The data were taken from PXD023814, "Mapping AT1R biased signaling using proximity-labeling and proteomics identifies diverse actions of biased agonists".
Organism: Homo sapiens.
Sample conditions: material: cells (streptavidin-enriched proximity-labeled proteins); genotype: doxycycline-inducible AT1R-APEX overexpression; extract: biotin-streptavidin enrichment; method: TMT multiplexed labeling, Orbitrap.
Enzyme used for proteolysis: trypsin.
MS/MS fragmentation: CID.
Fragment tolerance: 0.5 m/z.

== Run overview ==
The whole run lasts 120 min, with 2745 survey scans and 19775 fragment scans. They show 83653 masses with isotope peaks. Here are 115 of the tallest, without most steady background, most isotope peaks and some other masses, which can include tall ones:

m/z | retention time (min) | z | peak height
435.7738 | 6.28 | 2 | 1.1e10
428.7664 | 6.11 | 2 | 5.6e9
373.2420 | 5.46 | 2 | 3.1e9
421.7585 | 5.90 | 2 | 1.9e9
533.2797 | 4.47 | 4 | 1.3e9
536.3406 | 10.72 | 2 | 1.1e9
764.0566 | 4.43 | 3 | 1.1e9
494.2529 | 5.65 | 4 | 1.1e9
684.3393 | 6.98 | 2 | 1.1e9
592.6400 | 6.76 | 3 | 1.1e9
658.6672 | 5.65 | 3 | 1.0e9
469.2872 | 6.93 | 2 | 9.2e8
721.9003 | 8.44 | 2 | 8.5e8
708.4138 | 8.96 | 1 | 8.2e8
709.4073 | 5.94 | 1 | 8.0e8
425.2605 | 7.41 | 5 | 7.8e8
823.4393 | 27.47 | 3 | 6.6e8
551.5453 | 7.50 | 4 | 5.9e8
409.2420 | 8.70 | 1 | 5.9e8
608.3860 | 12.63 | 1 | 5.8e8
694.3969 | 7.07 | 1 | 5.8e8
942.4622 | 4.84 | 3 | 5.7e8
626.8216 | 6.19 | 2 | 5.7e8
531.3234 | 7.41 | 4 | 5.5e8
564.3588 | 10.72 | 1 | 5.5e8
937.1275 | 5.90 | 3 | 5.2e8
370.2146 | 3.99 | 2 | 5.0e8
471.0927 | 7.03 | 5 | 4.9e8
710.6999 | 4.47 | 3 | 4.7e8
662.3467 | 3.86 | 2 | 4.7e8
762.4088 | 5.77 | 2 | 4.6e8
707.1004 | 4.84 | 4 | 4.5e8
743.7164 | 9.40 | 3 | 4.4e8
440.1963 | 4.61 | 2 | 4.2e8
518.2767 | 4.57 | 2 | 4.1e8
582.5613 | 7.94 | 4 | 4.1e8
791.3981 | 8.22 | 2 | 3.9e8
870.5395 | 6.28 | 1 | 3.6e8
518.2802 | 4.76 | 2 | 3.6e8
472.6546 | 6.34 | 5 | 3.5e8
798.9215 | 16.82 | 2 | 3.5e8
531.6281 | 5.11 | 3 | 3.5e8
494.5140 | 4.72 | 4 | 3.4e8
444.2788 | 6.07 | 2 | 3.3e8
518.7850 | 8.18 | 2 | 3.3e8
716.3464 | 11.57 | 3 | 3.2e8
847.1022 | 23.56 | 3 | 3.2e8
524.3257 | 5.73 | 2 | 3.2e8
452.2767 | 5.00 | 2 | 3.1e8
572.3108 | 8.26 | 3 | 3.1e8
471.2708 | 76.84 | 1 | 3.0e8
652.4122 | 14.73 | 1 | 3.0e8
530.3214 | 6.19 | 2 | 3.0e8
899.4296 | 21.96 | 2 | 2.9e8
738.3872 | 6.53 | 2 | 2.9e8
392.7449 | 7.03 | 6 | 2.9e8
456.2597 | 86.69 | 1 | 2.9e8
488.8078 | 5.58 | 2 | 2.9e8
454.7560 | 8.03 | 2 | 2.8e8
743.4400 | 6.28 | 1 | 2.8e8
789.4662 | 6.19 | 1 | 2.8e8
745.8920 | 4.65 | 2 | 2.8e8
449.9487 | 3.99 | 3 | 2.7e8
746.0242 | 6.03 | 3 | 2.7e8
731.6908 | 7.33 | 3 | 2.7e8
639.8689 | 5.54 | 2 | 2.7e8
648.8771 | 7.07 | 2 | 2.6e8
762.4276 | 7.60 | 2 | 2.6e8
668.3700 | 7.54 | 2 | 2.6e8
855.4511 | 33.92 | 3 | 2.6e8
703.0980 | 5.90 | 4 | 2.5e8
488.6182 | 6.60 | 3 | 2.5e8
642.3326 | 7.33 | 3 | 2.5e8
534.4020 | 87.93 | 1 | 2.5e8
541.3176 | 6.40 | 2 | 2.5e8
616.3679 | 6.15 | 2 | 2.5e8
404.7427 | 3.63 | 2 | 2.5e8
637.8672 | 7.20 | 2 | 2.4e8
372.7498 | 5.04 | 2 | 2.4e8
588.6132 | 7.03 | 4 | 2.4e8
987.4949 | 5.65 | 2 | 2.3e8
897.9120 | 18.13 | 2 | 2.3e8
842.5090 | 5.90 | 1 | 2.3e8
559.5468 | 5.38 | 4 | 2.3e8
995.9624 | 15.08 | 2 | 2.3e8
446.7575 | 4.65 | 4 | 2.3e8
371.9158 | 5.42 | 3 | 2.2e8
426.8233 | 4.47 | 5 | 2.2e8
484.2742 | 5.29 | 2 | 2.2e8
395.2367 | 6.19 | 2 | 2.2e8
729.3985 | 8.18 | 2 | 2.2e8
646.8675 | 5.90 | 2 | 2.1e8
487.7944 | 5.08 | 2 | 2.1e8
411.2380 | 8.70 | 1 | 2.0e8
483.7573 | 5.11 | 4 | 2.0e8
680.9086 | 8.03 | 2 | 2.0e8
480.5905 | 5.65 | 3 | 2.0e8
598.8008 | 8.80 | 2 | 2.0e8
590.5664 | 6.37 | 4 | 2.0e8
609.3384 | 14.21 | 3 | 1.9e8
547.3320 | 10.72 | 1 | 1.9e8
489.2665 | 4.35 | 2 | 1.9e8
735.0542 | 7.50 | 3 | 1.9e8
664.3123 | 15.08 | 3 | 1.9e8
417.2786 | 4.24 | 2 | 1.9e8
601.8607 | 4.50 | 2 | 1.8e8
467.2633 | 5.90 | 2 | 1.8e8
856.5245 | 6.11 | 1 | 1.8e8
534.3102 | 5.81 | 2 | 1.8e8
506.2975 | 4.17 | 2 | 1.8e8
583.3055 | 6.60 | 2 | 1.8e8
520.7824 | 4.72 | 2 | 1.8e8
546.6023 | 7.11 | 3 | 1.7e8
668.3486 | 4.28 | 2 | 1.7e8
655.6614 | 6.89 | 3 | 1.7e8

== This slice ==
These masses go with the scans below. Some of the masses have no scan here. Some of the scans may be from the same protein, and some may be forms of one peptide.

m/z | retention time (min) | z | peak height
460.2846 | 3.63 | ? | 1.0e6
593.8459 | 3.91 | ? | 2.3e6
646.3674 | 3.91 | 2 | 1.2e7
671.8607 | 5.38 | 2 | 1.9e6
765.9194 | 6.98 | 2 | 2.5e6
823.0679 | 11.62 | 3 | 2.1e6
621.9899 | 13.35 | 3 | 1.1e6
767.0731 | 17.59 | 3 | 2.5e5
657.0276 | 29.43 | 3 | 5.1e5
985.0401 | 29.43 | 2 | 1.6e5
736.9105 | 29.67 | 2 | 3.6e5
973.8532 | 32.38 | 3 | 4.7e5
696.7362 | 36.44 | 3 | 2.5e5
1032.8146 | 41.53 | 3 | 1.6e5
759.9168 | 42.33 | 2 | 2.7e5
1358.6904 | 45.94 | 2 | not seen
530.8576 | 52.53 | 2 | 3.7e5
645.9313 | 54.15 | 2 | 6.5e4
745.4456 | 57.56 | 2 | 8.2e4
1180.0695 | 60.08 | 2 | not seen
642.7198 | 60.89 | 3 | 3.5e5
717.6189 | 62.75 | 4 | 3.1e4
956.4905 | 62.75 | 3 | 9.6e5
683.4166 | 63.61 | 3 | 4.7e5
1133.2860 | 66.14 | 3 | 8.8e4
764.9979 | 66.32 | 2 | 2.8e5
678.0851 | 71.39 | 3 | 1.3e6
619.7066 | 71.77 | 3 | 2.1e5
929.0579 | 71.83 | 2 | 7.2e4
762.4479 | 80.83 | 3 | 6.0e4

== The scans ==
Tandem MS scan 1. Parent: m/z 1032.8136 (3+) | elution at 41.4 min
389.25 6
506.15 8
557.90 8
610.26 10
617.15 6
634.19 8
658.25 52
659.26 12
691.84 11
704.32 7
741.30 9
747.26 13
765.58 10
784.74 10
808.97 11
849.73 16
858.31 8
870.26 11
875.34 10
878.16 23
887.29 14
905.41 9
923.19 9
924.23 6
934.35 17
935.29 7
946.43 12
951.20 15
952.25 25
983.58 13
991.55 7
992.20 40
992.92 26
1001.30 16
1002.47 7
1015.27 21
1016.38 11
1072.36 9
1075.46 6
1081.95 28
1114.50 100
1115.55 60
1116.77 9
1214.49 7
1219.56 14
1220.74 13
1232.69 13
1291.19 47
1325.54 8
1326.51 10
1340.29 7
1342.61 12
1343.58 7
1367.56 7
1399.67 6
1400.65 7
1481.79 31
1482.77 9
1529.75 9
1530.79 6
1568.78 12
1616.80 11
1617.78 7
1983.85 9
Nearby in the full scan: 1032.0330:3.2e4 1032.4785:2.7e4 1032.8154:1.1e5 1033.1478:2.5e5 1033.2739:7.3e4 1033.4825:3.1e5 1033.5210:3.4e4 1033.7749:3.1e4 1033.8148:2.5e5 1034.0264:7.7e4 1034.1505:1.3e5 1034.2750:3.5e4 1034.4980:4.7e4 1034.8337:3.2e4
Peak labels: 389.25 is y3+ | 658.25 is y6+ | 1529.75 is y14+ | 765.58 is y14++ | 849.73 is y16++ | 992.20 is y19++ | 870.26 is b6+ | 1001.30 is b7+ | 1114.50 is b8+ | 1342.61 is b10+ | 1399.67 is b11+ | 784.74 is b13++ | 923.19 is b15++ | 951.20 is b16++ | 1081.95 is b18++ | 934.35 is y18-H2O++ | 1325.54 is b10-NH3+ | 1072.36 is b18-H2O++ | 1219.56 is b22-H3PO4++ | 878.16 is y17++ or y8+ | 659.26 is y6+ isotope | 1002.47 is b7+ isotope | 1115.55 is b8+ isotope | 1400.65 is b11+ isotope | 1530.79 is y14+ isotope
Proposed peptide: (tmt)-T(ph)PPPPAMIPMGPAYNGYPGGYPGDVDR (prob. 75%)
Source protein: Lipolysis-stimulated lipoprotein receptor (LSR, Q86X29), if the peptide is right

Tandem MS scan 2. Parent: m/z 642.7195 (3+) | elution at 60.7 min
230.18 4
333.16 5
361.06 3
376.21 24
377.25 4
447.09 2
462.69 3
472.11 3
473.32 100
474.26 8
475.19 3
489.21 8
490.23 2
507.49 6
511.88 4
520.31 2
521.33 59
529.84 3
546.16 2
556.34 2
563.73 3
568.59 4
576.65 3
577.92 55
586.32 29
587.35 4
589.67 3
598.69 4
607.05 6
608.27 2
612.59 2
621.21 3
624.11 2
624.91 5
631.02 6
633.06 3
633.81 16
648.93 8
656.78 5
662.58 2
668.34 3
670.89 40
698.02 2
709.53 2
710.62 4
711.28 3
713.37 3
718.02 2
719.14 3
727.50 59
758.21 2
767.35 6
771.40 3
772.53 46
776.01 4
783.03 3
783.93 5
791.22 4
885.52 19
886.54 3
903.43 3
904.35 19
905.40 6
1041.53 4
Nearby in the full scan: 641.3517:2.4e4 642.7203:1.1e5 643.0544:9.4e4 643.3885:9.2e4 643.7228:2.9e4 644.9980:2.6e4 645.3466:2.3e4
Peak labels: 376.21 is y1+ | 473.32 is y2+ | 586.32 is y3+ | 772.53 is y4+ | 885.52 is y5+ | 511.88 is y6++ | 904.35 is b6+ | 1041.53 is b7+ | 521.33 is b7++ | 577.92 is b8++ | 670.89 is b9++ | 727.50 is b10++ | 776.01 is b11++ | 333.16 is a1+ | 377.25 is y1+ isotope | 474.26 is y2+ isotope | 587.35 is y3+ isotope | 905.40 is b6+ isotope
Proposed peptide: (tmt)-MPLYGLHLWLPK(tmt) (prob. 98%)
Source protein: NADH-ubiquinone oxidoreductase chain 4 (MT-ND4, P03905)

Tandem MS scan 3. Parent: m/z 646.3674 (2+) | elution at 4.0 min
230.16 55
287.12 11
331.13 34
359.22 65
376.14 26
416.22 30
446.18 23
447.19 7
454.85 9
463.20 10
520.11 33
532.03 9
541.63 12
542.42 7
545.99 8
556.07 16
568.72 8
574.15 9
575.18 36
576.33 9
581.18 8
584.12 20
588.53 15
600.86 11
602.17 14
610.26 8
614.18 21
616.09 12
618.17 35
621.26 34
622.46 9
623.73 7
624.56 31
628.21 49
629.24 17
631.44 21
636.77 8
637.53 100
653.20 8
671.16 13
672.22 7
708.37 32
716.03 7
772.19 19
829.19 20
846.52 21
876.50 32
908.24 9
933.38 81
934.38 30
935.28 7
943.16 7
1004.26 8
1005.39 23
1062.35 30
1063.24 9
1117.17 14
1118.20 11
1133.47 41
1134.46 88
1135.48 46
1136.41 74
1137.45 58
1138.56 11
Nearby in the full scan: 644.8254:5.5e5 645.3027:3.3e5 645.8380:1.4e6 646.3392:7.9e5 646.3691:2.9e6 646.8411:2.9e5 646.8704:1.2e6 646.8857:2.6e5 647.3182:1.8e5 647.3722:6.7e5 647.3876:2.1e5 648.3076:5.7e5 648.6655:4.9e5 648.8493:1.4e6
Peak labels: 376.14 is y1+ | 463.20 is y2+ | 520.11 is y3+ | 621.26 is y4+ | 708.37 is y5+ | 876.50 is y7+ | 933.38 is y8+ | 359.22 is b1+ | 416.22 is b2+ | 584.12 is b4+ | 671.16 is b5+ | 772.19 is b6+ | 829.19 is b7+ | 446.18 is y2-NH3+ | 653.20 is b5-H2O+ | 331.13 is a1+ | 637.53 is p-H2O++ | 447.19 is y2-NH3+ isotope | 622.46 is y4+ isotope | 672.22 is b5+ isotope | 934.38 is y8+ isotope
Proposed peptide: (tmt)-EGPASTGSK(tmt) (prob. 99%)
Source protein: Protein FAM171A1 (FAM171A1, Q5VUB5)

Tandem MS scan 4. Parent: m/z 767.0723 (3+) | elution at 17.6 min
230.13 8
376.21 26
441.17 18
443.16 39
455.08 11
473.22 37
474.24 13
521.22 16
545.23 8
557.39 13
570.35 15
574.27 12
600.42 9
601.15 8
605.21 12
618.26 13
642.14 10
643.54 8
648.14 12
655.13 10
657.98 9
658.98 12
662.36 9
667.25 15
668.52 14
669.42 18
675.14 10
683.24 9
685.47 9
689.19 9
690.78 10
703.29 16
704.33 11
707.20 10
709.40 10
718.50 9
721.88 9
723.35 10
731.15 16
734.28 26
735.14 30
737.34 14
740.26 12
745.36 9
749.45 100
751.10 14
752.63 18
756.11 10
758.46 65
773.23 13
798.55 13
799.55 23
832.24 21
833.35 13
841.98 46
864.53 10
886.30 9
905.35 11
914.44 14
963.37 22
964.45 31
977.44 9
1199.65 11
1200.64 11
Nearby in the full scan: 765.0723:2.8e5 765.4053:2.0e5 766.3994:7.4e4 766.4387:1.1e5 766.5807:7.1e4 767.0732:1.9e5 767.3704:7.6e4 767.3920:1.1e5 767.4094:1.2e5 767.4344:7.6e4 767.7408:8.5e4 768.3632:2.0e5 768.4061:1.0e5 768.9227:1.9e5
Peak labels: 376.21 is y1+ | 473.22 is y2+ | 574.27 is y3+ | 703.29 is y4+ | 832.24 is y5+ | 963.37 is y6+ | 707.20 is y10++ | 545.23 is b3+ | 773.23 is b5+ | 886.30 is b6+ | 1199.65 is b9+ | 600.42 is b9++ | 734.28 is b11++ | 745.36 is a5+ | 474.24 is y2+ isotope | 833.35 is y5+ isotope
Proposed peptide: (tmt)-SVELDLNQAHMEETPK(tmt) (prob. 99%)
Source protein: Maternal embryonic leucine zipper kinase (MELK, Q14680)

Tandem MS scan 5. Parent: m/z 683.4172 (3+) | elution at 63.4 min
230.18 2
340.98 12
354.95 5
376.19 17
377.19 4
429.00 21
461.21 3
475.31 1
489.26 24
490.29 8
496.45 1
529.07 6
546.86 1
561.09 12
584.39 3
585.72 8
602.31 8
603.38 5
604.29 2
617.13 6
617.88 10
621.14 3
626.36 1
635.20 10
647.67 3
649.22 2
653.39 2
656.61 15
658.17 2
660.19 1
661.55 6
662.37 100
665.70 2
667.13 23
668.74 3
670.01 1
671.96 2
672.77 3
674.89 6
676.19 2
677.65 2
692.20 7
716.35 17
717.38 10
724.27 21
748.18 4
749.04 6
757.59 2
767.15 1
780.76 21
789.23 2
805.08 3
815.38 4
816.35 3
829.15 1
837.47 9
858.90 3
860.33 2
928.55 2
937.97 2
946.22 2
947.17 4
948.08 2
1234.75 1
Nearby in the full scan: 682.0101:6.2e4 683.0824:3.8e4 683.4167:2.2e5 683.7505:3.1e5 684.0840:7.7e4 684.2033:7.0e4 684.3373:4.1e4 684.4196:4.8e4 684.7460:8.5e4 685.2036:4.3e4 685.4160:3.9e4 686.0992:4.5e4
Peak labels: 376.19 is y1+ | 489.26 is y2+ | 716.35 is y4+ | 815.38 is y5+ | 928.55 is y6+ | 585.72 is y8++ | 561.09 is b7++ | 617.13 is b8++ | 667.13 is b9++ | 724.27 is b10++ | 780.76 is b11++ | 837.47 is b12++ | 584.39 is y3-H2O+ | 490.29 is y2+ isotope | 717.38 is y4+ isotope
Proposed peptide: (tmt)-M(ox)RPTFLEIVNLLK(tmt) (prob. 99%)
Source protein: Insulin receptor (INSR, P06213)

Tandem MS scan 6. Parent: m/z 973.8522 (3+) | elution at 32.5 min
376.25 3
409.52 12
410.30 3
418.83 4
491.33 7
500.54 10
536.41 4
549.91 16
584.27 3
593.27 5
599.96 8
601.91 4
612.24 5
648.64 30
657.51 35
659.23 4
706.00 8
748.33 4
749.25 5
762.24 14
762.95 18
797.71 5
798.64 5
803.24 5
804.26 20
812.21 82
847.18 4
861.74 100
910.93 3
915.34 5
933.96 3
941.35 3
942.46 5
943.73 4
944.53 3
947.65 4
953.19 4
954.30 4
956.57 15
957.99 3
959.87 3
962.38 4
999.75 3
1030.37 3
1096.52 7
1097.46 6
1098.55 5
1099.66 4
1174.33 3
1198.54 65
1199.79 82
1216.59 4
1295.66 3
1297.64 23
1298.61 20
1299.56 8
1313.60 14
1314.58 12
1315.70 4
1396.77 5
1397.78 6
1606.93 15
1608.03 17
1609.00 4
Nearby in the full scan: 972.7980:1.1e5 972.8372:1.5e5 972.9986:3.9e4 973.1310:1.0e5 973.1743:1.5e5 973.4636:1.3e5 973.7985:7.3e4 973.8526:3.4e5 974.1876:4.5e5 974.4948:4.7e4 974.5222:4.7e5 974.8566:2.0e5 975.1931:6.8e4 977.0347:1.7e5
Peak labels: 659.23 is y5+ | 915.34 is y7+ | 1030.37 is y8+ | 1198.54 is y10+ | 599.96 is y10++ | 1297.64 is y11+ | 1396.77 is y12+ | 1606.93 is y14+ | 804.26 is y14++ | 612.24 is b4+ | 749.25 is b5+ | 418.83 is b6++ | 500.54 is b7++ | 549.91 is b8++ | 593.27 is b9++ | 1313.60 is b10+ | 657.51 is b10++ | 706.00 is b11++ | 762.24 is b12++ | 812.21 is b13++ | 861.74 is b14++ | 1295.66 is b10-H2O+ | 1298.61 is y11+ isotope | 1314.58 is b10+ isotope | 1608.03 is y14+ isotope
Proposed peptide: (tmt)-LPGDHSYVSQPLVVPADQQLEIER (prob. 99%)
Source protein: Protein FAM171A1 (FAM171A1, Q5VUB5)

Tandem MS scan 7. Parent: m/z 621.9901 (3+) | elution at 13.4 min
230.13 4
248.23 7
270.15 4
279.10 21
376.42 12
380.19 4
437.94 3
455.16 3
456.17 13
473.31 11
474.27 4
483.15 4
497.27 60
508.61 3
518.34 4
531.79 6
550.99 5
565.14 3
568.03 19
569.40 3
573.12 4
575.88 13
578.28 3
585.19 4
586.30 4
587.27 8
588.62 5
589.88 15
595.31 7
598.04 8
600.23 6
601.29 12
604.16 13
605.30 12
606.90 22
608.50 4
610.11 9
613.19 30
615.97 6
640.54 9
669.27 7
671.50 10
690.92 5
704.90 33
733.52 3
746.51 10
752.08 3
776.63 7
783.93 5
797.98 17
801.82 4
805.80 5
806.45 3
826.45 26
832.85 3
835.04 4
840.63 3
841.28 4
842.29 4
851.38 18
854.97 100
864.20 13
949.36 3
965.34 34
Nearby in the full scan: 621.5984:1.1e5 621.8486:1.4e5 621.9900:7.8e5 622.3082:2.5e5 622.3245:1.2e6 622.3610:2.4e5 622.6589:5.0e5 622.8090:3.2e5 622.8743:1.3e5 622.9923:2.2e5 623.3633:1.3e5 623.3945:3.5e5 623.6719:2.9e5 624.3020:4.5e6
Peak labels: 270.15 is y3+ | 456.17 is y4+ | 585.19 is y5+ | 455.16 is b3+ | 669.27 is b5+ | 518.34 is b8++ | 575.88 is b9++ | 640.54 is b10++ | 704.90 is b11++ | 797.98 is b12++ | 826.45 is b13++ | 854.97 is b14++
Proposed peptide: (tmt)-GPALTPIRDEEWGGH (prob. 99%)
Source protein: Lipolysis-stimulated lipoprotein receptor (LSR, Q86X29)

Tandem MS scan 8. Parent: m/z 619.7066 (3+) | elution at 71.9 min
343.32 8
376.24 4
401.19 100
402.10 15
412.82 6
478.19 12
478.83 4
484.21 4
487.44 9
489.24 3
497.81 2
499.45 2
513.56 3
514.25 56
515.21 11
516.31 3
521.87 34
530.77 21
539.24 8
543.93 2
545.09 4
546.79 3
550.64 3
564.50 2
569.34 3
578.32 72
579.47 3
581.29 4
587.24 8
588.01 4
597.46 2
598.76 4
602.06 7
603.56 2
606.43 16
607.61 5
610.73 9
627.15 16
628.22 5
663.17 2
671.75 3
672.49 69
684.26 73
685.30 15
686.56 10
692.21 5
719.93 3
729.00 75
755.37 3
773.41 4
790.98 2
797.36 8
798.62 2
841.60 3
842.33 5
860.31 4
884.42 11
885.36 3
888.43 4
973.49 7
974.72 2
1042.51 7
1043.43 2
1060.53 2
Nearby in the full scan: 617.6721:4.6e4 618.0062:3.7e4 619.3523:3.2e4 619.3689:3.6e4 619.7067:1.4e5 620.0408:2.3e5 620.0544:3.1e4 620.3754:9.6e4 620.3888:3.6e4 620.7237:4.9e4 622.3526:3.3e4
Peak labels: 401.19 is y3+ | 514.25 is y4+ | 627.15 is y5+ | 684.26 is y6+ | 797.36 is y7+ | 884.42 is y8+ | 539.24 is b3+ | 773.41 is b5+ | 973.49 is b7+ | 487.44 is b7++ | 1060.53 is b8+ | 530.77 is b8++ | 587.24 is b9++ | 672.49 is b11++ | 729.00 is b12++ | 755.37 is b5-H2O+ | 478.19 is b7-H2O++ | 1042.51 is b8-H2O+ | 521.87 is b8-H2O++ | 578.32 is b9-H2O++ | 402.10 is y3+ isotope | 515.21 is y4+ isotope | 628.22 is y5+ isotope | 685.30 is y6+ isotope | 885.36 is y8+ isotope | 1043.43 is b8-H2O+ isotope
Proposed peptide: (tmt)-LPVFSSLSLGLLPER (prob. 99%)
Source protein: Protein FAM171A1 (FAM171A1, Q5VUB5)

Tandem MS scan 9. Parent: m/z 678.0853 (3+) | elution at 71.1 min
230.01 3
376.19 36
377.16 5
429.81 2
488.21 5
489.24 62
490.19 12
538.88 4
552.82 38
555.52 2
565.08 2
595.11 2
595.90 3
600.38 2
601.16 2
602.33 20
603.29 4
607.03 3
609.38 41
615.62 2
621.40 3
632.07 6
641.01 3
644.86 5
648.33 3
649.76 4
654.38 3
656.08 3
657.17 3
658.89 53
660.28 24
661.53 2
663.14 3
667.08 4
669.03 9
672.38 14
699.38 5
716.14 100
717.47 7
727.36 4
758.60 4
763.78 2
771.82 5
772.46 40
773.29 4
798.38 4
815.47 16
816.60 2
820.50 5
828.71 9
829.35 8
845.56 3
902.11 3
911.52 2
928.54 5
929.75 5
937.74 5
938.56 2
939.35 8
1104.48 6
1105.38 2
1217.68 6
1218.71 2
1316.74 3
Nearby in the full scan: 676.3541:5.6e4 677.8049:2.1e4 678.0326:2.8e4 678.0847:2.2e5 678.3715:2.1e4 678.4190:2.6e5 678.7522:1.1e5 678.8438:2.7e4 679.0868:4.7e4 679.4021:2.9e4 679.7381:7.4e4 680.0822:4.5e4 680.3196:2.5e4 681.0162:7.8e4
Relative to scan 5, the neutral mass is about 16.00 Da lighter. Shared peaks include scan 5's y1+, y2+, y5+ and y6+. Shifted by that mass, divided by the ion's charge: that scan's b7++ to 552.82, b8++ to 609.38, b9++ to 658.89, b10++ to 716.14, b11++ to 772.46.
Peak labels: 376.19 is y1+ | 489.24 is y2+ | 602.33 is y3+ | 815.47 is y5+ | 928.54 is y6+ | 758.60 is y11++ | 488.21 is b6++ | 1104.48 is b7+ | 552.82 is b7++ | 1217.68 is b8+ | 609.38 is b8++ | 1316.74 is b9+ | 658.89 is b9++ | 716.14 is b10++ | 772.46 is b11++ | 828.71 is b12++ | 699.38 is y4-NH3+ | 798.38 is y5-NH3+ | 911.52 is y6-NH3+ | 672.38 is p-H2O+++ | 377.16 is y1+ isotope | 490.19 is y2+ isotope | 603.29 is y3+ isotope | 816.60 is y5+ isotope | 1105.38 is b7+ isotope | 1218.71 is b8+ isotope
Proposed peptide: (tmt)-MRPTFLEIVNLLK(tmt) (prob. 99%)
Source protein: Insulin receptor (INSR, P06213)

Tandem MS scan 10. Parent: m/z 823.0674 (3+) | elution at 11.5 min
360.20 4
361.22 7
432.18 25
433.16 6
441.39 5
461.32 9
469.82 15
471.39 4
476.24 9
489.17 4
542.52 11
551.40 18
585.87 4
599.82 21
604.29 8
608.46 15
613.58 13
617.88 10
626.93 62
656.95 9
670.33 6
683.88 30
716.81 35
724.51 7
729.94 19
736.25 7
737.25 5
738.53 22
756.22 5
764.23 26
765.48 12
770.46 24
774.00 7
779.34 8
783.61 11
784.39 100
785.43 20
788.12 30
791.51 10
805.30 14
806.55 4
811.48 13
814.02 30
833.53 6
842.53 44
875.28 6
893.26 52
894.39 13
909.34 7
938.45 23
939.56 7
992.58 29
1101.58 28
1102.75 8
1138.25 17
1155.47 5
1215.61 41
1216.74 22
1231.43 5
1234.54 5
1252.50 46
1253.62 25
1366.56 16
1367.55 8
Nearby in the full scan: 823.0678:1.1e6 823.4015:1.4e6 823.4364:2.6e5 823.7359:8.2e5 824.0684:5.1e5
Peak labels: 361.22 is y3+ | 476.24 is y4+ | 604.29 is y5+ | 764.23 is y6+ | 893.26 is y7+ | 1155.47 is y9+ | 1252.50 is y10+ | 626.93 is y10++ | 1366.56 is y11+ | 683.88 is y11++ | 842.53 is y14++ | 471.39 is b2+ | 670.33 is b5+ | 784.39 is b6+ | 938.45 is b8+ | 469.82 is b8++ | 1101.58 is b9+ | 551.40 is b9++ | 1215.61 is b10+ | 608.46 is b10++ | 656.95 is b11++ | 738.53 is b12++ | 788.12 is b13++ | 875.28 is y7-H2O+ | 1234.54 is y10-H2O+ | 617.88 is y10-H2O++ | 785.43 is b6+ isotope | 894.39 is y7+ isotope | 939.56 is b8+ isotope | 1102.75 is b9+ isotope | 1216.74 is b10+ isotope | 1253.62 is y10+ isotope | 1367.55 is y11+ isotope
Proposed peptide: (tmt)-QLAAGNPGYNPYVEC(cam)QDSVR (prob. 99%)
Source protein: Lipolysis-stimulated lipoprotein receptor (LSR, Q86X29)

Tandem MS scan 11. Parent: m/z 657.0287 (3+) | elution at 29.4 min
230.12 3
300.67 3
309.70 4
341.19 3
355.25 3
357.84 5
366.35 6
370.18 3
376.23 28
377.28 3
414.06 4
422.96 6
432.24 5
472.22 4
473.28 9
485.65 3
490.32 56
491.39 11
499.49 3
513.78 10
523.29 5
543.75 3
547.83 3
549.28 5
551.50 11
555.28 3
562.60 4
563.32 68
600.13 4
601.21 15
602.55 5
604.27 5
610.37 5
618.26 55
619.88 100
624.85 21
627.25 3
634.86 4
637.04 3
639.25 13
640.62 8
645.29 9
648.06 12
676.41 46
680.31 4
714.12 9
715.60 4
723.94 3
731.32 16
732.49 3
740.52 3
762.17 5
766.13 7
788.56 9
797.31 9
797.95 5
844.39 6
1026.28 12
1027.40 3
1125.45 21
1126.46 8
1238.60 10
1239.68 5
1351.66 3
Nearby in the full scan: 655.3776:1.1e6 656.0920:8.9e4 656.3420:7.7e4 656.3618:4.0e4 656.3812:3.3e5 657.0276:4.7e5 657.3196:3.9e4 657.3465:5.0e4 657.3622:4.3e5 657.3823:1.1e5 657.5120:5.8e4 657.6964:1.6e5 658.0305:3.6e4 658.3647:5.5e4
Peak labels: 376.23 is y1+ | 490.32 is y2+ | 618.26 is y3+ | 309.70 is y3++ | 731.32 is y4+ | 366.35 is y4++ | 844.39 is y5+ | 602.55 is y8++ | 637.04 is b3+ | 766.13 is b4+ | 1026.28 is b6+ | 513.78 is b6++ | 1125.45 is b7+ | 563.32 is b7++ | 1238.60 is b8+ | 619.88 is b8++ | 1351.66 is b9+ | 676.41 is b9++ | 740.52 is b10++ | 473.28 is y2-NH3+ | 601.21 is y3-NH3+ | 788.56 is b11-H2O++ | 377.28 is y1+ isotope | 491.39 is y2+ isotope | 732.49 is y4+ isotope | 1027.40 is b6+ isotope | 1126.46 is b7+ isotope | 1239.68 is b8+ isotope
Proposed peptide: (tmt)-EYDEPYVLLQNK(tmt) (prob. 99%)
Source protein: ATP-binding cassette sub-family C member 4 (ABCC4, O15439)

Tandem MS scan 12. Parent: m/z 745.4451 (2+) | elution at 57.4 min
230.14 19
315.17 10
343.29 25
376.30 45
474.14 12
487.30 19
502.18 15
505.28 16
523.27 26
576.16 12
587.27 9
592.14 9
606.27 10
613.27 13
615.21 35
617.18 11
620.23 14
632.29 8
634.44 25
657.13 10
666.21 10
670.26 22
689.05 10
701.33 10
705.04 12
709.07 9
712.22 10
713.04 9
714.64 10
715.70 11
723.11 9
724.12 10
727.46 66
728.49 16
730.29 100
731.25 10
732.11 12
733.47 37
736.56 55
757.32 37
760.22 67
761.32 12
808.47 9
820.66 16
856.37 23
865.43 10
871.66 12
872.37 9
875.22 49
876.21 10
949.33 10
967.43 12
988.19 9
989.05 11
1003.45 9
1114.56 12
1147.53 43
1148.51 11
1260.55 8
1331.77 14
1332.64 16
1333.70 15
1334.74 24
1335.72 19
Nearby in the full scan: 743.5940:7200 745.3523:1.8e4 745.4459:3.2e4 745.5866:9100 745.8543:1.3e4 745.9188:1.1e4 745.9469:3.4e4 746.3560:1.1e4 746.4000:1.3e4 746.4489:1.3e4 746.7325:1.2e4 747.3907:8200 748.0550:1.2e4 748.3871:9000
Peak labels: 376.30 is y1+ | 523.27 is y2+ | 670.26 is y3+ | 757.32 is y4+ | 856.37 is y5+ | 1003.45 is y6+ | 1147.53 is y8+ | 343.29 is b1+ | 487.30 is b3+ | 634.44 is b4+ | 733.47 is b5+ | 820.66 is b6+ | 967.43 is b7+ | 1114.56 is b8+ | 505.28 is y2-H2O+ | 315.17 is a1+ | 736.56 is p-H2O++ | 1148.51 is y8+ isotope
Proposed peptide: (tmt)-IGSFVSFFK(tmt) (prob. 99%)
Source protein: Leucine-rich repeat and calponin homology domain-containing protein 2 (LRCH2, Q5VUJ6)

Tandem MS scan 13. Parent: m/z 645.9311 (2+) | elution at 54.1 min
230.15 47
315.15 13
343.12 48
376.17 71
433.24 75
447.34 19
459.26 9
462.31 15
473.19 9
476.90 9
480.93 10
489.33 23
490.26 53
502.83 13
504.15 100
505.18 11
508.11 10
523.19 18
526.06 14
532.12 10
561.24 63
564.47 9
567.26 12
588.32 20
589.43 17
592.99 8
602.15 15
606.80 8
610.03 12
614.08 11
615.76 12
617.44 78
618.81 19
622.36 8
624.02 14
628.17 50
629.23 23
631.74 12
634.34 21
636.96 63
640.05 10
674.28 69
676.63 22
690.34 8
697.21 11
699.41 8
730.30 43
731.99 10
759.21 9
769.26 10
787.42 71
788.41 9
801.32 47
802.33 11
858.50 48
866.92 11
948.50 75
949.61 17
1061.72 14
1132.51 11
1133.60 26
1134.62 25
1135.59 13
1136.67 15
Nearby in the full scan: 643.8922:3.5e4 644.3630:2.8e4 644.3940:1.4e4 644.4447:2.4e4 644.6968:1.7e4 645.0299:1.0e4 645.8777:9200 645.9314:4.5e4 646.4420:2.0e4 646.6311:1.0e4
Peak labels: 376.17 is y1+ | 433.24 is y2+ | 504.15 is y3+ | 617.44 is y4+ | 730.30 is y5+ | 801.32 is y6+ | 948.50 is y7+ | 343.12 is b1+ | 490.26 is b2+ | 561.24 is b3+ | 674.28 is b4+ | 787.42 is b5+ | 858.50 is b6+ | 315.15 is a1+ | 462.31 is a2+ | 636.96 is p-H2O++ | 505.18 is y3+ isotope | 788.41 is b5+ isotope | 802.33 is y6+ isotope | 949.61 is y7+ isotope
Proposed peptide: (tmt)-IFALLAGK(tmt) (prob. 90%)

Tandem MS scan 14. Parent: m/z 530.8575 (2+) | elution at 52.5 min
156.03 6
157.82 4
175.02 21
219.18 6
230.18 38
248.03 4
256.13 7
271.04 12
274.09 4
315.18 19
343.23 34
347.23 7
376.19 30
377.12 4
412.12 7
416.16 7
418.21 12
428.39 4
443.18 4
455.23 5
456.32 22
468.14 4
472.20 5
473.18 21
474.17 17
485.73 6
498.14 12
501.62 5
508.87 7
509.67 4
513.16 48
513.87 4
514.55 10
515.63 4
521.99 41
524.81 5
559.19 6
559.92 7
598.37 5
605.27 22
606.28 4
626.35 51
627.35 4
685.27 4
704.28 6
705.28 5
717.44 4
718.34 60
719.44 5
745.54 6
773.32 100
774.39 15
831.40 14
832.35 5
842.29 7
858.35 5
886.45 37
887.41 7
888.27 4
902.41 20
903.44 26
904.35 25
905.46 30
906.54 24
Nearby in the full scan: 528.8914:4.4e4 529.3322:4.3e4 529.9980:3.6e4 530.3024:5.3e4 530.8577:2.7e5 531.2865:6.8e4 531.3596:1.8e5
Peak labels: 175.02 is y1+ | 605.27 is y5+ | 718.34 is y6+ | 343.23 is b1+ | 456.32 is b2+ | 513.16 is b3+ | 626.35 is b4+ | 773.32 is b5+ | 886.45 is b6+ | 271.04 is y2-NH3+ | 418.21 is y3-NH3+ | 315.18 is a1+ | 428.39 is a2+ | 598.37 is a4+ | 521.99 is p-H2O++ | 606.28 is y5+ isotope | 627.35 is b4+ isotope | 719.44 is y6+ isotope | 774.39 is b5+ isotope | 887.41 is b6+ isotope
Proposed peptide: (tmt)-ILGLFIR (prob. 98%)
Source protein: Partitioning defective 3 homolog B (PARD3B, Q8TEW8)

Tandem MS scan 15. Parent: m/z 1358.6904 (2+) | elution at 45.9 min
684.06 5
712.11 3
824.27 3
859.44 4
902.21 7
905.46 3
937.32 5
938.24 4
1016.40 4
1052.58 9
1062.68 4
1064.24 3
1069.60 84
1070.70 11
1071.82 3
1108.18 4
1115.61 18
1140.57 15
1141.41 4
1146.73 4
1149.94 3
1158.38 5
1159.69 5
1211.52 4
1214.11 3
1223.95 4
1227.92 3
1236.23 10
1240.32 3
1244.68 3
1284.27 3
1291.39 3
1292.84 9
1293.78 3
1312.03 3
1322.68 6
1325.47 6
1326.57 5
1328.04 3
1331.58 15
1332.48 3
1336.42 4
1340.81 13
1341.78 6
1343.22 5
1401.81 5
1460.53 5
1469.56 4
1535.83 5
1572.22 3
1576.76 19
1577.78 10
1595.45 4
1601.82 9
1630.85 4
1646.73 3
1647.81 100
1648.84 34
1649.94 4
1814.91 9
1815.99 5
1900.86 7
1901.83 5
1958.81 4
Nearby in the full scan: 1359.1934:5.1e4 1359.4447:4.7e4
Peak labels: 1069.60 is y10+ | 1140.57 is y11+ | 1601.82 is y15+ | 1814.91 is y17+ | 1016.40 is b8+ | 1115.61 is b9+ | 1244.68 is b10+ | 1576.76 is b13+ | 1647.81 is b14+ | 1900.86 is b17+ | 1052.58 is y10-NH3+ | 1630.85 is b14-NH3+ | 1070.70 is y10+ isotope | 1141.41 is y11+ isotope | 1577.78 is b13+ isotope | 1648.84 is b14+ isotope | 1815.99 is y17+ isotope | 1901.83 is b17+ isotope
Proposed peptide: (tmt)-NVSTGDVNVEM(ox)NAAPGVDLTQLLN (prob. 90%)
Source protein: Keratin, type I cytoskeletal 10 (KRT10, P13645) (or a close relative), a common contaminant

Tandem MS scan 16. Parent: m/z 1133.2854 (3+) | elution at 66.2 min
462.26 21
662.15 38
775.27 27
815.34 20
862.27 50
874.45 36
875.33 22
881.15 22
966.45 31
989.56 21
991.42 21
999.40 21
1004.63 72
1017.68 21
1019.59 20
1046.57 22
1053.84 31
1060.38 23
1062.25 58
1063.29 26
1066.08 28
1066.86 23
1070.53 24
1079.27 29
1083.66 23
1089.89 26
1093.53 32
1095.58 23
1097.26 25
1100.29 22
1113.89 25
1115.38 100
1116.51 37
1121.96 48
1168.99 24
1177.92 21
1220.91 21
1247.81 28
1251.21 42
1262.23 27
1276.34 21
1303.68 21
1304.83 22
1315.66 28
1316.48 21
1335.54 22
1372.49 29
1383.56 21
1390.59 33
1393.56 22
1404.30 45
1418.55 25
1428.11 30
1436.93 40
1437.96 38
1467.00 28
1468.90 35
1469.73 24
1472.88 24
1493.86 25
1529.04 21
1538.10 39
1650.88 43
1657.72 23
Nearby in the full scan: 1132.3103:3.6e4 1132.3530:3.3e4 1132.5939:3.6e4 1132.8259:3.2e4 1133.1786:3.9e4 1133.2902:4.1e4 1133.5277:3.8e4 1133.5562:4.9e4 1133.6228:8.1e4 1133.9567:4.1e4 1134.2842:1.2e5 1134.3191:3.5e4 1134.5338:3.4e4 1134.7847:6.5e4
Peak labels: 462.26 is y4+ | 662.15 is y6+ | 775.27 is y7+ | 862.27 is y8+ | 1390.59 is y13+ | 874.45 is y14++ | 966.45 is y16++ | 1251.21 is y21++ | 1315.66 is y22++ | 1436.93 is y24++ | 1529.04 is y26++ | 1019.59 is y26+++ | 1095.58 is y28+++ | 1650.88 is b15+ | 1004.63 is b16++ | 1168.99 is b19++ | 1404.30 is b24++ | 1468.90 is b25++ | 1335.54 is b12-H2O+ | 1062.25 is y10+ or y27+++ | 1372.49 is y23++ or y13-H2O+
Proposed peptide: NVQALEIELQSQLALK(tmt)QSLEASLAETEGR (prob. 99%)
Source protein: Keratin, type I cytoskeletal 10 (KRT10, P13645) (or a close relative), a common contaminant

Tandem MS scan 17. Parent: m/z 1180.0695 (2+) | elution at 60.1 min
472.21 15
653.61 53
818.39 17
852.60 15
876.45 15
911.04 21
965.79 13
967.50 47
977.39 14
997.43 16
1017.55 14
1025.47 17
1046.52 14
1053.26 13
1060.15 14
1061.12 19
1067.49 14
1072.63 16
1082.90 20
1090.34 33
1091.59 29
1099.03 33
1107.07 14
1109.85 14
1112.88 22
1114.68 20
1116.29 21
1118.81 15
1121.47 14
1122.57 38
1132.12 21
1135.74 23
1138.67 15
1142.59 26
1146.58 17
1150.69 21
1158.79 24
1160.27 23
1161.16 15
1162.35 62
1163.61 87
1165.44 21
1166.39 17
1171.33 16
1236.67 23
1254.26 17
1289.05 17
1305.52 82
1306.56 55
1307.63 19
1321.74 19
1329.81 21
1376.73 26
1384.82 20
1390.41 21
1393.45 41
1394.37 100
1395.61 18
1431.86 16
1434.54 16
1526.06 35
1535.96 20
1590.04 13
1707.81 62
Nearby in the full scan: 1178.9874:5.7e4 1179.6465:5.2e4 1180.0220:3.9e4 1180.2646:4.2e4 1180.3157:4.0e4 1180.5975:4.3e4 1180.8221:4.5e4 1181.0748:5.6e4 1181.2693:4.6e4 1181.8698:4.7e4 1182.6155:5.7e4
Peak labels: none made
Proposed peptide: no confident match

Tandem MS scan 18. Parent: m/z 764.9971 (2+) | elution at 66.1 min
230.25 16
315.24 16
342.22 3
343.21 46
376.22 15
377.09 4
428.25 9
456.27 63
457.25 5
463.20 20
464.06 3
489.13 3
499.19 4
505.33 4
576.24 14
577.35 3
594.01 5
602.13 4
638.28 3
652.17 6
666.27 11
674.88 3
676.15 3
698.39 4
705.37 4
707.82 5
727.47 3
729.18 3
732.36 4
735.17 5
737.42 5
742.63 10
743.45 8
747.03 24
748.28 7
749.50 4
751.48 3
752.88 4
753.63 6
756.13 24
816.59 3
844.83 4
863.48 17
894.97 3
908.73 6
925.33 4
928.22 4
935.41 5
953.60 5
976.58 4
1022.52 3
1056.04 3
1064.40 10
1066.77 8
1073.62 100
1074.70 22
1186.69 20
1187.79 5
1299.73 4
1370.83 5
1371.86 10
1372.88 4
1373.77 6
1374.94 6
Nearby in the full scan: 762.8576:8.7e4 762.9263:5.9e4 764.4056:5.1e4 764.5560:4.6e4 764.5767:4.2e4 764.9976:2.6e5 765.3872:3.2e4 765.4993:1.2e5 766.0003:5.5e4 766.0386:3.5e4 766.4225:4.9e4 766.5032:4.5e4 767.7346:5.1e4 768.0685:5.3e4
Peak labels: 376.22 is y1+ | 463.20 is y2+ | 576.24 is y3+ | 863.48 is y5+ | 976.58 is y6+ | 1073.62 is y7+ | 1186.69 is y8+ | 594.01 is y8++ | 343.21 is b1+ | 456.27 is b2+ | 953.60 is b6+ | 1066.77 is b7+ | 315.24 is a1+ | 428.25 is a2+ | 756.13 is p-H2O++ | 377.09 is y1+ isotope | 457.25 is b2+ isotope | 464.06 is y2+ isotope | 577.35 is y3+ isotope | 1074.70 is y7+ isotope | 1187.79 is y8+ isotope
Proposed peptide: (tmt)-LLPLTWLSK(tmt) (prob. 99%)
Source protein: NADH-ubiquinone oxidoreductase chain 4 (MT-ND4, P03905)

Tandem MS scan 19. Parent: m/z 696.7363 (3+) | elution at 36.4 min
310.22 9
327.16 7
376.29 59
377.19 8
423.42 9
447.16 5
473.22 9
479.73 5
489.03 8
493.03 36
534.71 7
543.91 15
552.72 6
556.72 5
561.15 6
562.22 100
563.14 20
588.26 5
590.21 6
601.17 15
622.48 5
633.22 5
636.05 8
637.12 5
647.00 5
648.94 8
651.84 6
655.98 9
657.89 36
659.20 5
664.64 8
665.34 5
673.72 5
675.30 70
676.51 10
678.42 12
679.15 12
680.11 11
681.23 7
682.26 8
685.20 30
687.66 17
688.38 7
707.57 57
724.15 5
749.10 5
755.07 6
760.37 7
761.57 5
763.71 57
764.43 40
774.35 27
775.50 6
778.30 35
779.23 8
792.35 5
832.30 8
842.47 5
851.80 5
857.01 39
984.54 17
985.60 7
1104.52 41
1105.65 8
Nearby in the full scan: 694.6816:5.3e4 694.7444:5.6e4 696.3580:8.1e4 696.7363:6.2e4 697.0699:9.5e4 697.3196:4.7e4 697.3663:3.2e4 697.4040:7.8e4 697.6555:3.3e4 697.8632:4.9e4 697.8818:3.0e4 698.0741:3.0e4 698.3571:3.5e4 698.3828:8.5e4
Peak labels: 376.29 is y1+ | 562.22 is y2+ | 675.30 is y3+ | 774.35 is y4+ | 984.54 is y6+ | 493.03 is y6++ | 556.72 is y7++ | 655.98 is y9++ | 590.21 is b3+ | 778.30 is b5+ | 1104.52 is b8+ | 552.72 is b8++ | 601.17 is b9++ | 657.89 is b10++ | 707.57 is b11++ | 763.71 is b12++ | 857.01 is b13++ | 659.20 is b4-H2O+ | 760.37 is b5-H2O+ | 543.91 is b8-H2O++ | 489.03 is b2+ or b7++ | 377.19 is y1+ isotope | 563.14 is y2+ isotope | 775.50 is y4+ isotope | 779.23 is b5+ isotope | 985.60 is y6+ isotope | 1105.65 is b8+ isotope
Proposed peptide: (tmt)-QMTSTPTQPIVIWK(tmt) (prob. 99%)
Source protein: Lipolysis-stimulated lipoprotein receptor (LSR, Q86X29)

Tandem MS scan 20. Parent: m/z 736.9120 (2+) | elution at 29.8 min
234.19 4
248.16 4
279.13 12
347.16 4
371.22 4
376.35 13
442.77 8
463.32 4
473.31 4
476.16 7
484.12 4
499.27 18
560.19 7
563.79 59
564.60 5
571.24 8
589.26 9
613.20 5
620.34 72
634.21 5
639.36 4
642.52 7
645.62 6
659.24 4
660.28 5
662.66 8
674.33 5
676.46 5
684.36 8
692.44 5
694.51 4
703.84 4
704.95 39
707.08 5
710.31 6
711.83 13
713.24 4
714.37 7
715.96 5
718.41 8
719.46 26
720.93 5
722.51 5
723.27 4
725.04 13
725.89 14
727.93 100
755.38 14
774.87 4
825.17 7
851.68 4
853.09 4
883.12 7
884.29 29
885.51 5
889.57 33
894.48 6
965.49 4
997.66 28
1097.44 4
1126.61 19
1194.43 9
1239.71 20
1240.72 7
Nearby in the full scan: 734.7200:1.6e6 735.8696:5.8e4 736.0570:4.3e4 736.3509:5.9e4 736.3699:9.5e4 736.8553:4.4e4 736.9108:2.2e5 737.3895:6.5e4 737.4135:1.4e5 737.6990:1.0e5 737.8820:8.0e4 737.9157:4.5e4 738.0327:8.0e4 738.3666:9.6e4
Peak labels: 234.19 is y2+ | 347.16 is y3+ | 476.16 is y4+ | 589.26 is y5+ | 718.41 is y6+ | 642.52 is b4+ | 755.38 is b5+ | 884.29 is b6+ | 997.66 is b7+ | 1126.61 is b8+ | 1239.71 is b9+ | 727.93 is p-H2O++ | 1240.72 is b9+ isotope
Proposed peptide: (tmt)-NVQALEIELQS (prob. 99%)
Source protein: Keratin, type I cytoskeletal 10 (KRT10, P13645) (or a close relative), a common contaminant

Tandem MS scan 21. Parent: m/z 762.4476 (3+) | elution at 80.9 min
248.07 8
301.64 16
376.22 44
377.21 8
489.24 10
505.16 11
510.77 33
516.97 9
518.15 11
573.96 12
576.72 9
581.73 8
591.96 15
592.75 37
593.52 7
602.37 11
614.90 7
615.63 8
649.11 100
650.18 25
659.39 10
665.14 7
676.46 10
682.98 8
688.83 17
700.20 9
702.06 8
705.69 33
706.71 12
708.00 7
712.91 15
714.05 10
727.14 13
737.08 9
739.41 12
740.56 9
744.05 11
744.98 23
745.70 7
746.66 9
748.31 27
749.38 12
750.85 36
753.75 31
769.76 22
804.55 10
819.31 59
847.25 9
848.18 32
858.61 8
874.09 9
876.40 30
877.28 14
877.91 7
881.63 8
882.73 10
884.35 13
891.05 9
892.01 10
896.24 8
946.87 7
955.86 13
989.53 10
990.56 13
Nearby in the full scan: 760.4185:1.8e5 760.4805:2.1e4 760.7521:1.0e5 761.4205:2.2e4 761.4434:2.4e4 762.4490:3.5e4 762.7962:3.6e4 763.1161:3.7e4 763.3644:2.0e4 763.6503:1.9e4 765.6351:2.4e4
Peak labels: 376.22 is y1+ | 505.16 is y2+ | 748.31 is y5+ | 876.40 is y6+ | 989.53 is y7+ | 702.06 is y10++ | 581.73 is y14+++ | 510.77 is b8++ | 592.75 is b9++ | 705.69 is b11++ | 819.31 is b13++ | 847.25 is b14++ | 891.05 is b15++ | 649.11 is y4+ or b10++ | 377.21 is y1+ isotope | 749.38 is y5+ isotope | 877.28 is y6+ isotope
Proposed peptide: (tmt)-EAIGAVIHYLLQVGSEK(tmt) (prob. 99%)
Source protein: Neurochondrin (NCDN, Q9UBB6)

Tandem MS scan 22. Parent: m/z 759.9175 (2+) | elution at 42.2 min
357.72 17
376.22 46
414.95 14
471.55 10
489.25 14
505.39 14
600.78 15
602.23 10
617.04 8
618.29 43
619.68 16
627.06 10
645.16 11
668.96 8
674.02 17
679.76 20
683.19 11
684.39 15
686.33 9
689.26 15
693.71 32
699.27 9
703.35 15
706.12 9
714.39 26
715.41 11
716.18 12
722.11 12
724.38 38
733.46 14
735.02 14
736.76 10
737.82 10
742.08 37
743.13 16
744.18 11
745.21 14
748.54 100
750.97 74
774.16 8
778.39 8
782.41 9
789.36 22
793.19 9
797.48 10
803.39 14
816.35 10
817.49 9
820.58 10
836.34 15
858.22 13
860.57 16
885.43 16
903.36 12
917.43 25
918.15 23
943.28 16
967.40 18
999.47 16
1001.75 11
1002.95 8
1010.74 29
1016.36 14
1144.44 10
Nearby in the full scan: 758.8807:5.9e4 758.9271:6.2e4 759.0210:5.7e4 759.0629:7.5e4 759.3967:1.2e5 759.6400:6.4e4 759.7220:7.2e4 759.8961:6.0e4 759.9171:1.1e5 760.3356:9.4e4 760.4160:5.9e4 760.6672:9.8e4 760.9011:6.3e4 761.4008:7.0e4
Peak labels: none made
Proposed peptide: not identified

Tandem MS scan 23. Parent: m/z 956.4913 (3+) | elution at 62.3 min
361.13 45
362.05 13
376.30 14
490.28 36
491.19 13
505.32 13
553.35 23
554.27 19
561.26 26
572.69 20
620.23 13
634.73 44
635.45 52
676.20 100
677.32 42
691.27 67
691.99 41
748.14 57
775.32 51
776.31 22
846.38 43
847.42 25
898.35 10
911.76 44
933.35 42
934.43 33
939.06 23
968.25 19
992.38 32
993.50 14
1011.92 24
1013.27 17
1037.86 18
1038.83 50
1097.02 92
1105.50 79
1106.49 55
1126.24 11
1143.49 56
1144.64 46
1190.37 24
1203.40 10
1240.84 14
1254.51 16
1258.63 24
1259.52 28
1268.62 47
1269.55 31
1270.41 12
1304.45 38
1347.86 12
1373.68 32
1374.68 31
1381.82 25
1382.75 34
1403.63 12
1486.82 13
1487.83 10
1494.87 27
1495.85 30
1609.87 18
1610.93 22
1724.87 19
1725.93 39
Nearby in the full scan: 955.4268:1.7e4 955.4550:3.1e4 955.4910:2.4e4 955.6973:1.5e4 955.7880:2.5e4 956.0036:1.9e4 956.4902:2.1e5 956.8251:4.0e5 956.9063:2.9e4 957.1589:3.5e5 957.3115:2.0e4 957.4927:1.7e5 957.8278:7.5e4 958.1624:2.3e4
Peak labels: 361.13 is y3+ | 490.28 is y4+ | 561.26 is y5+ | 676.20 is y6+ | 775.32 is y7+ | 846.38 is y8+ | 933.35 is y9+ | 1143.49 is y11+ | 572.69 is y11++ | 1258.63 is y12+ | 1373.68 is y13+ | 691.27 is b4+ | 992.38 is b7+ | 1105.50 is b8+ | 553.35 is b8++ | 1268.62 is b9+ | 1494.87 is b11+ | 1609.87 is b12+ | 1724.87 is b13+ | 911.76 is b14++ | 968.25 is b15++ | 1011.92 is b16++ | 1097.02 is b18++ | 1254.51 is b21++ | 1037.86 is b17-H2O++ | 362.05 is y3+ isotope | 491.19 is y4+ isotope | 677.32 is y6+ isotope | 776.31 is y7+ isotope | 847.42 is y8+ isotope | 993.50 is b7+ isotope | 1106.49 is b8+ isotope | 1144.64 is y11+ isotope | 1269.55 is b9+ isotope | 1374.68 is y13+ isotope | 1495.85 is b11+ isotope | 1610.93 is b12+ isotope
Proposed peptide: (tmt)-AVYQDADIYLLDDPLSAVDAEVSR (prob. 99%)
Source protein: ATP-binding cassette sub-family C member 4 (ABCC4, O15439)

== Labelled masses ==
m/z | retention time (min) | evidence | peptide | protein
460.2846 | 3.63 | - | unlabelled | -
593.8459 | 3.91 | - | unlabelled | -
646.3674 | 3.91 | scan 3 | (tmt)-EGPASTGSK(tmt) | FAM171A1
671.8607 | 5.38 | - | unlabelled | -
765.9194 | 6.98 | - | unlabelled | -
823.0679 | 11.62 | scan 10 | (tmt)-QLAAGNPGYNPYVEC(cam)QDSVR | LSR
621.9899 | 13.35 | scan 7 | (tmt)-GPALTPIRDEEWGGH | LSR
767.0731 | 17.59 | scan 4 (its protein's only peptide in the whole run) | (tmt)-SVELDLNQAHMEETPK(tmt) | MELK (rests on one peptide)
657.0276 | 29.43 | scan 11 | (tmt)-EYDEPYVLLQNK(tmt) | ABCC4
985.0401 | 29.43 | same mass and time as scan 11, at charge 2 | (tmt)-EYDEPYVLLQNK(tmt) | ABCC4
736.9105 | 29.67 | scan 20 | (tmt)-NVQALEIELQS | KRT10 (or a close relative), a contaminant
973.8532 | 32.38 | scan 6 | (tmt)-LPGDHSYVSQPLVVPADQQLEIER | FAM171A1
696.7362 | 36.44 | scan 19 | (tmt)-QMTSTPTQPIVIWK(tmt) | LSR
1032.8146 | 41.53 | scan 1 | (tmt)-T(ph)PPPPAMIPMGPAYNGYPGGYPGDVDR (uncertain) | LSR, if the peptide is right
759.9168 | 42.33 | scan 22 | unlabelled | -
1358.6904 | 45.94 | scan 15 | (tmt)-NVSTGDVNVEM(ox)NAAPGVDLTQLLN | KRT10 (or a close relative), a contaminant
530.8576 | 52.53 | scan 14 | (tmt)-ILGLFIR | PARD3B
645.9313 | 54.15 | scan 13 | (tmt)-IFALLAGK(tmt) | -
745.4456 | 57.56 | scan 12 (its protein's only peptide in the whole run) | (tmt)-IGSFVSFFK(tmt) | LRCH2 (rests on one peptide)
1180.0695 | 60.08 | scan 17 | unlabelled | -
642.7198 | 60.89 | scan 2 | (tmt)-MPLYGLHLWLPK(tmt) | MT-ND4
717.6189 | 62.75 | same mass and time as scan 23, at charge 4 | (tmt)-AVYQDADIYLLDDPLSAVDAEVSR | ABCC4
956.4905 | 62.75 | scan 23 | (tmt)-AVYQDADIYLLDDPLSAVDAEVSR | ABCC4
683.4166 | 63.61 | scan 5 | (tmt)-M(ox)RPTFLEIVNLLK(tmt) | INSR
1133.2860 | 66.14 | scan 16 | NVQALEIELQSQLALK(tmt)QSLEASLAETEGR | KRT10 (or a close relative), a contaminant
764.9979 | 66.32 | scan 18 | (tmt)-LLPLTWLSK(tmt) | MT-ND4
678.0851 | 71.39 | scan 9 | (tmt)-MRPTFLEIVNLLK(tmt) | INSR
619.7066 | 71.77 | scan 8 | (tmt)-LPVFSSLSLGLLPER | FAM171A1
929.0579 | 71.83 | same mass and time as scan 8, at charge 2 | (tmt)-LPVFSSLSLGLLPER | FAM171A1
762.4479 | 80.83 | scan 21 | (tmt)-EAIGAVIHYLLQVGSEK(tmt) | NCDN

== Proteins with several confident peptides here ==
- Scans 2 and 18: 2 peptides of NADH-ubiquinone oxidoreductase chain 4 (MT-ND4, P03905). These scans cover residues 11-19 and 207-218 of its 459 residues.
- Scans 3, 6 and 8: 3 peptides of Protein FAM171A1 (FAM171A1, Q5VUB5). These scans cover residues 107-121, 504-512 and 590-613 of its 890 residues.
- Scans 7, 10 and 19: 3 peptides of Lipolysis-stimulated lipoprotein receptor (LSR, Q86X29). These scans cover residues 114-127, 152-171 and 449-463 of its 649 residues. Scan 1 may belong here too.
- Scans 11 and 23: 2 peptides of ATP-binding cassette sub-family C member 4 (ABCC4, O15439). These scans cover residues 548-571 and 1254-1265 of its 1325 residues.
- Scans 15, 16 and 20: 3 peptides of Keratin, type I cytoskeletal 10 (KRT10, P13645), a common contaminant. These scans cover residues 296-319 and 371-399 of its 584 residues.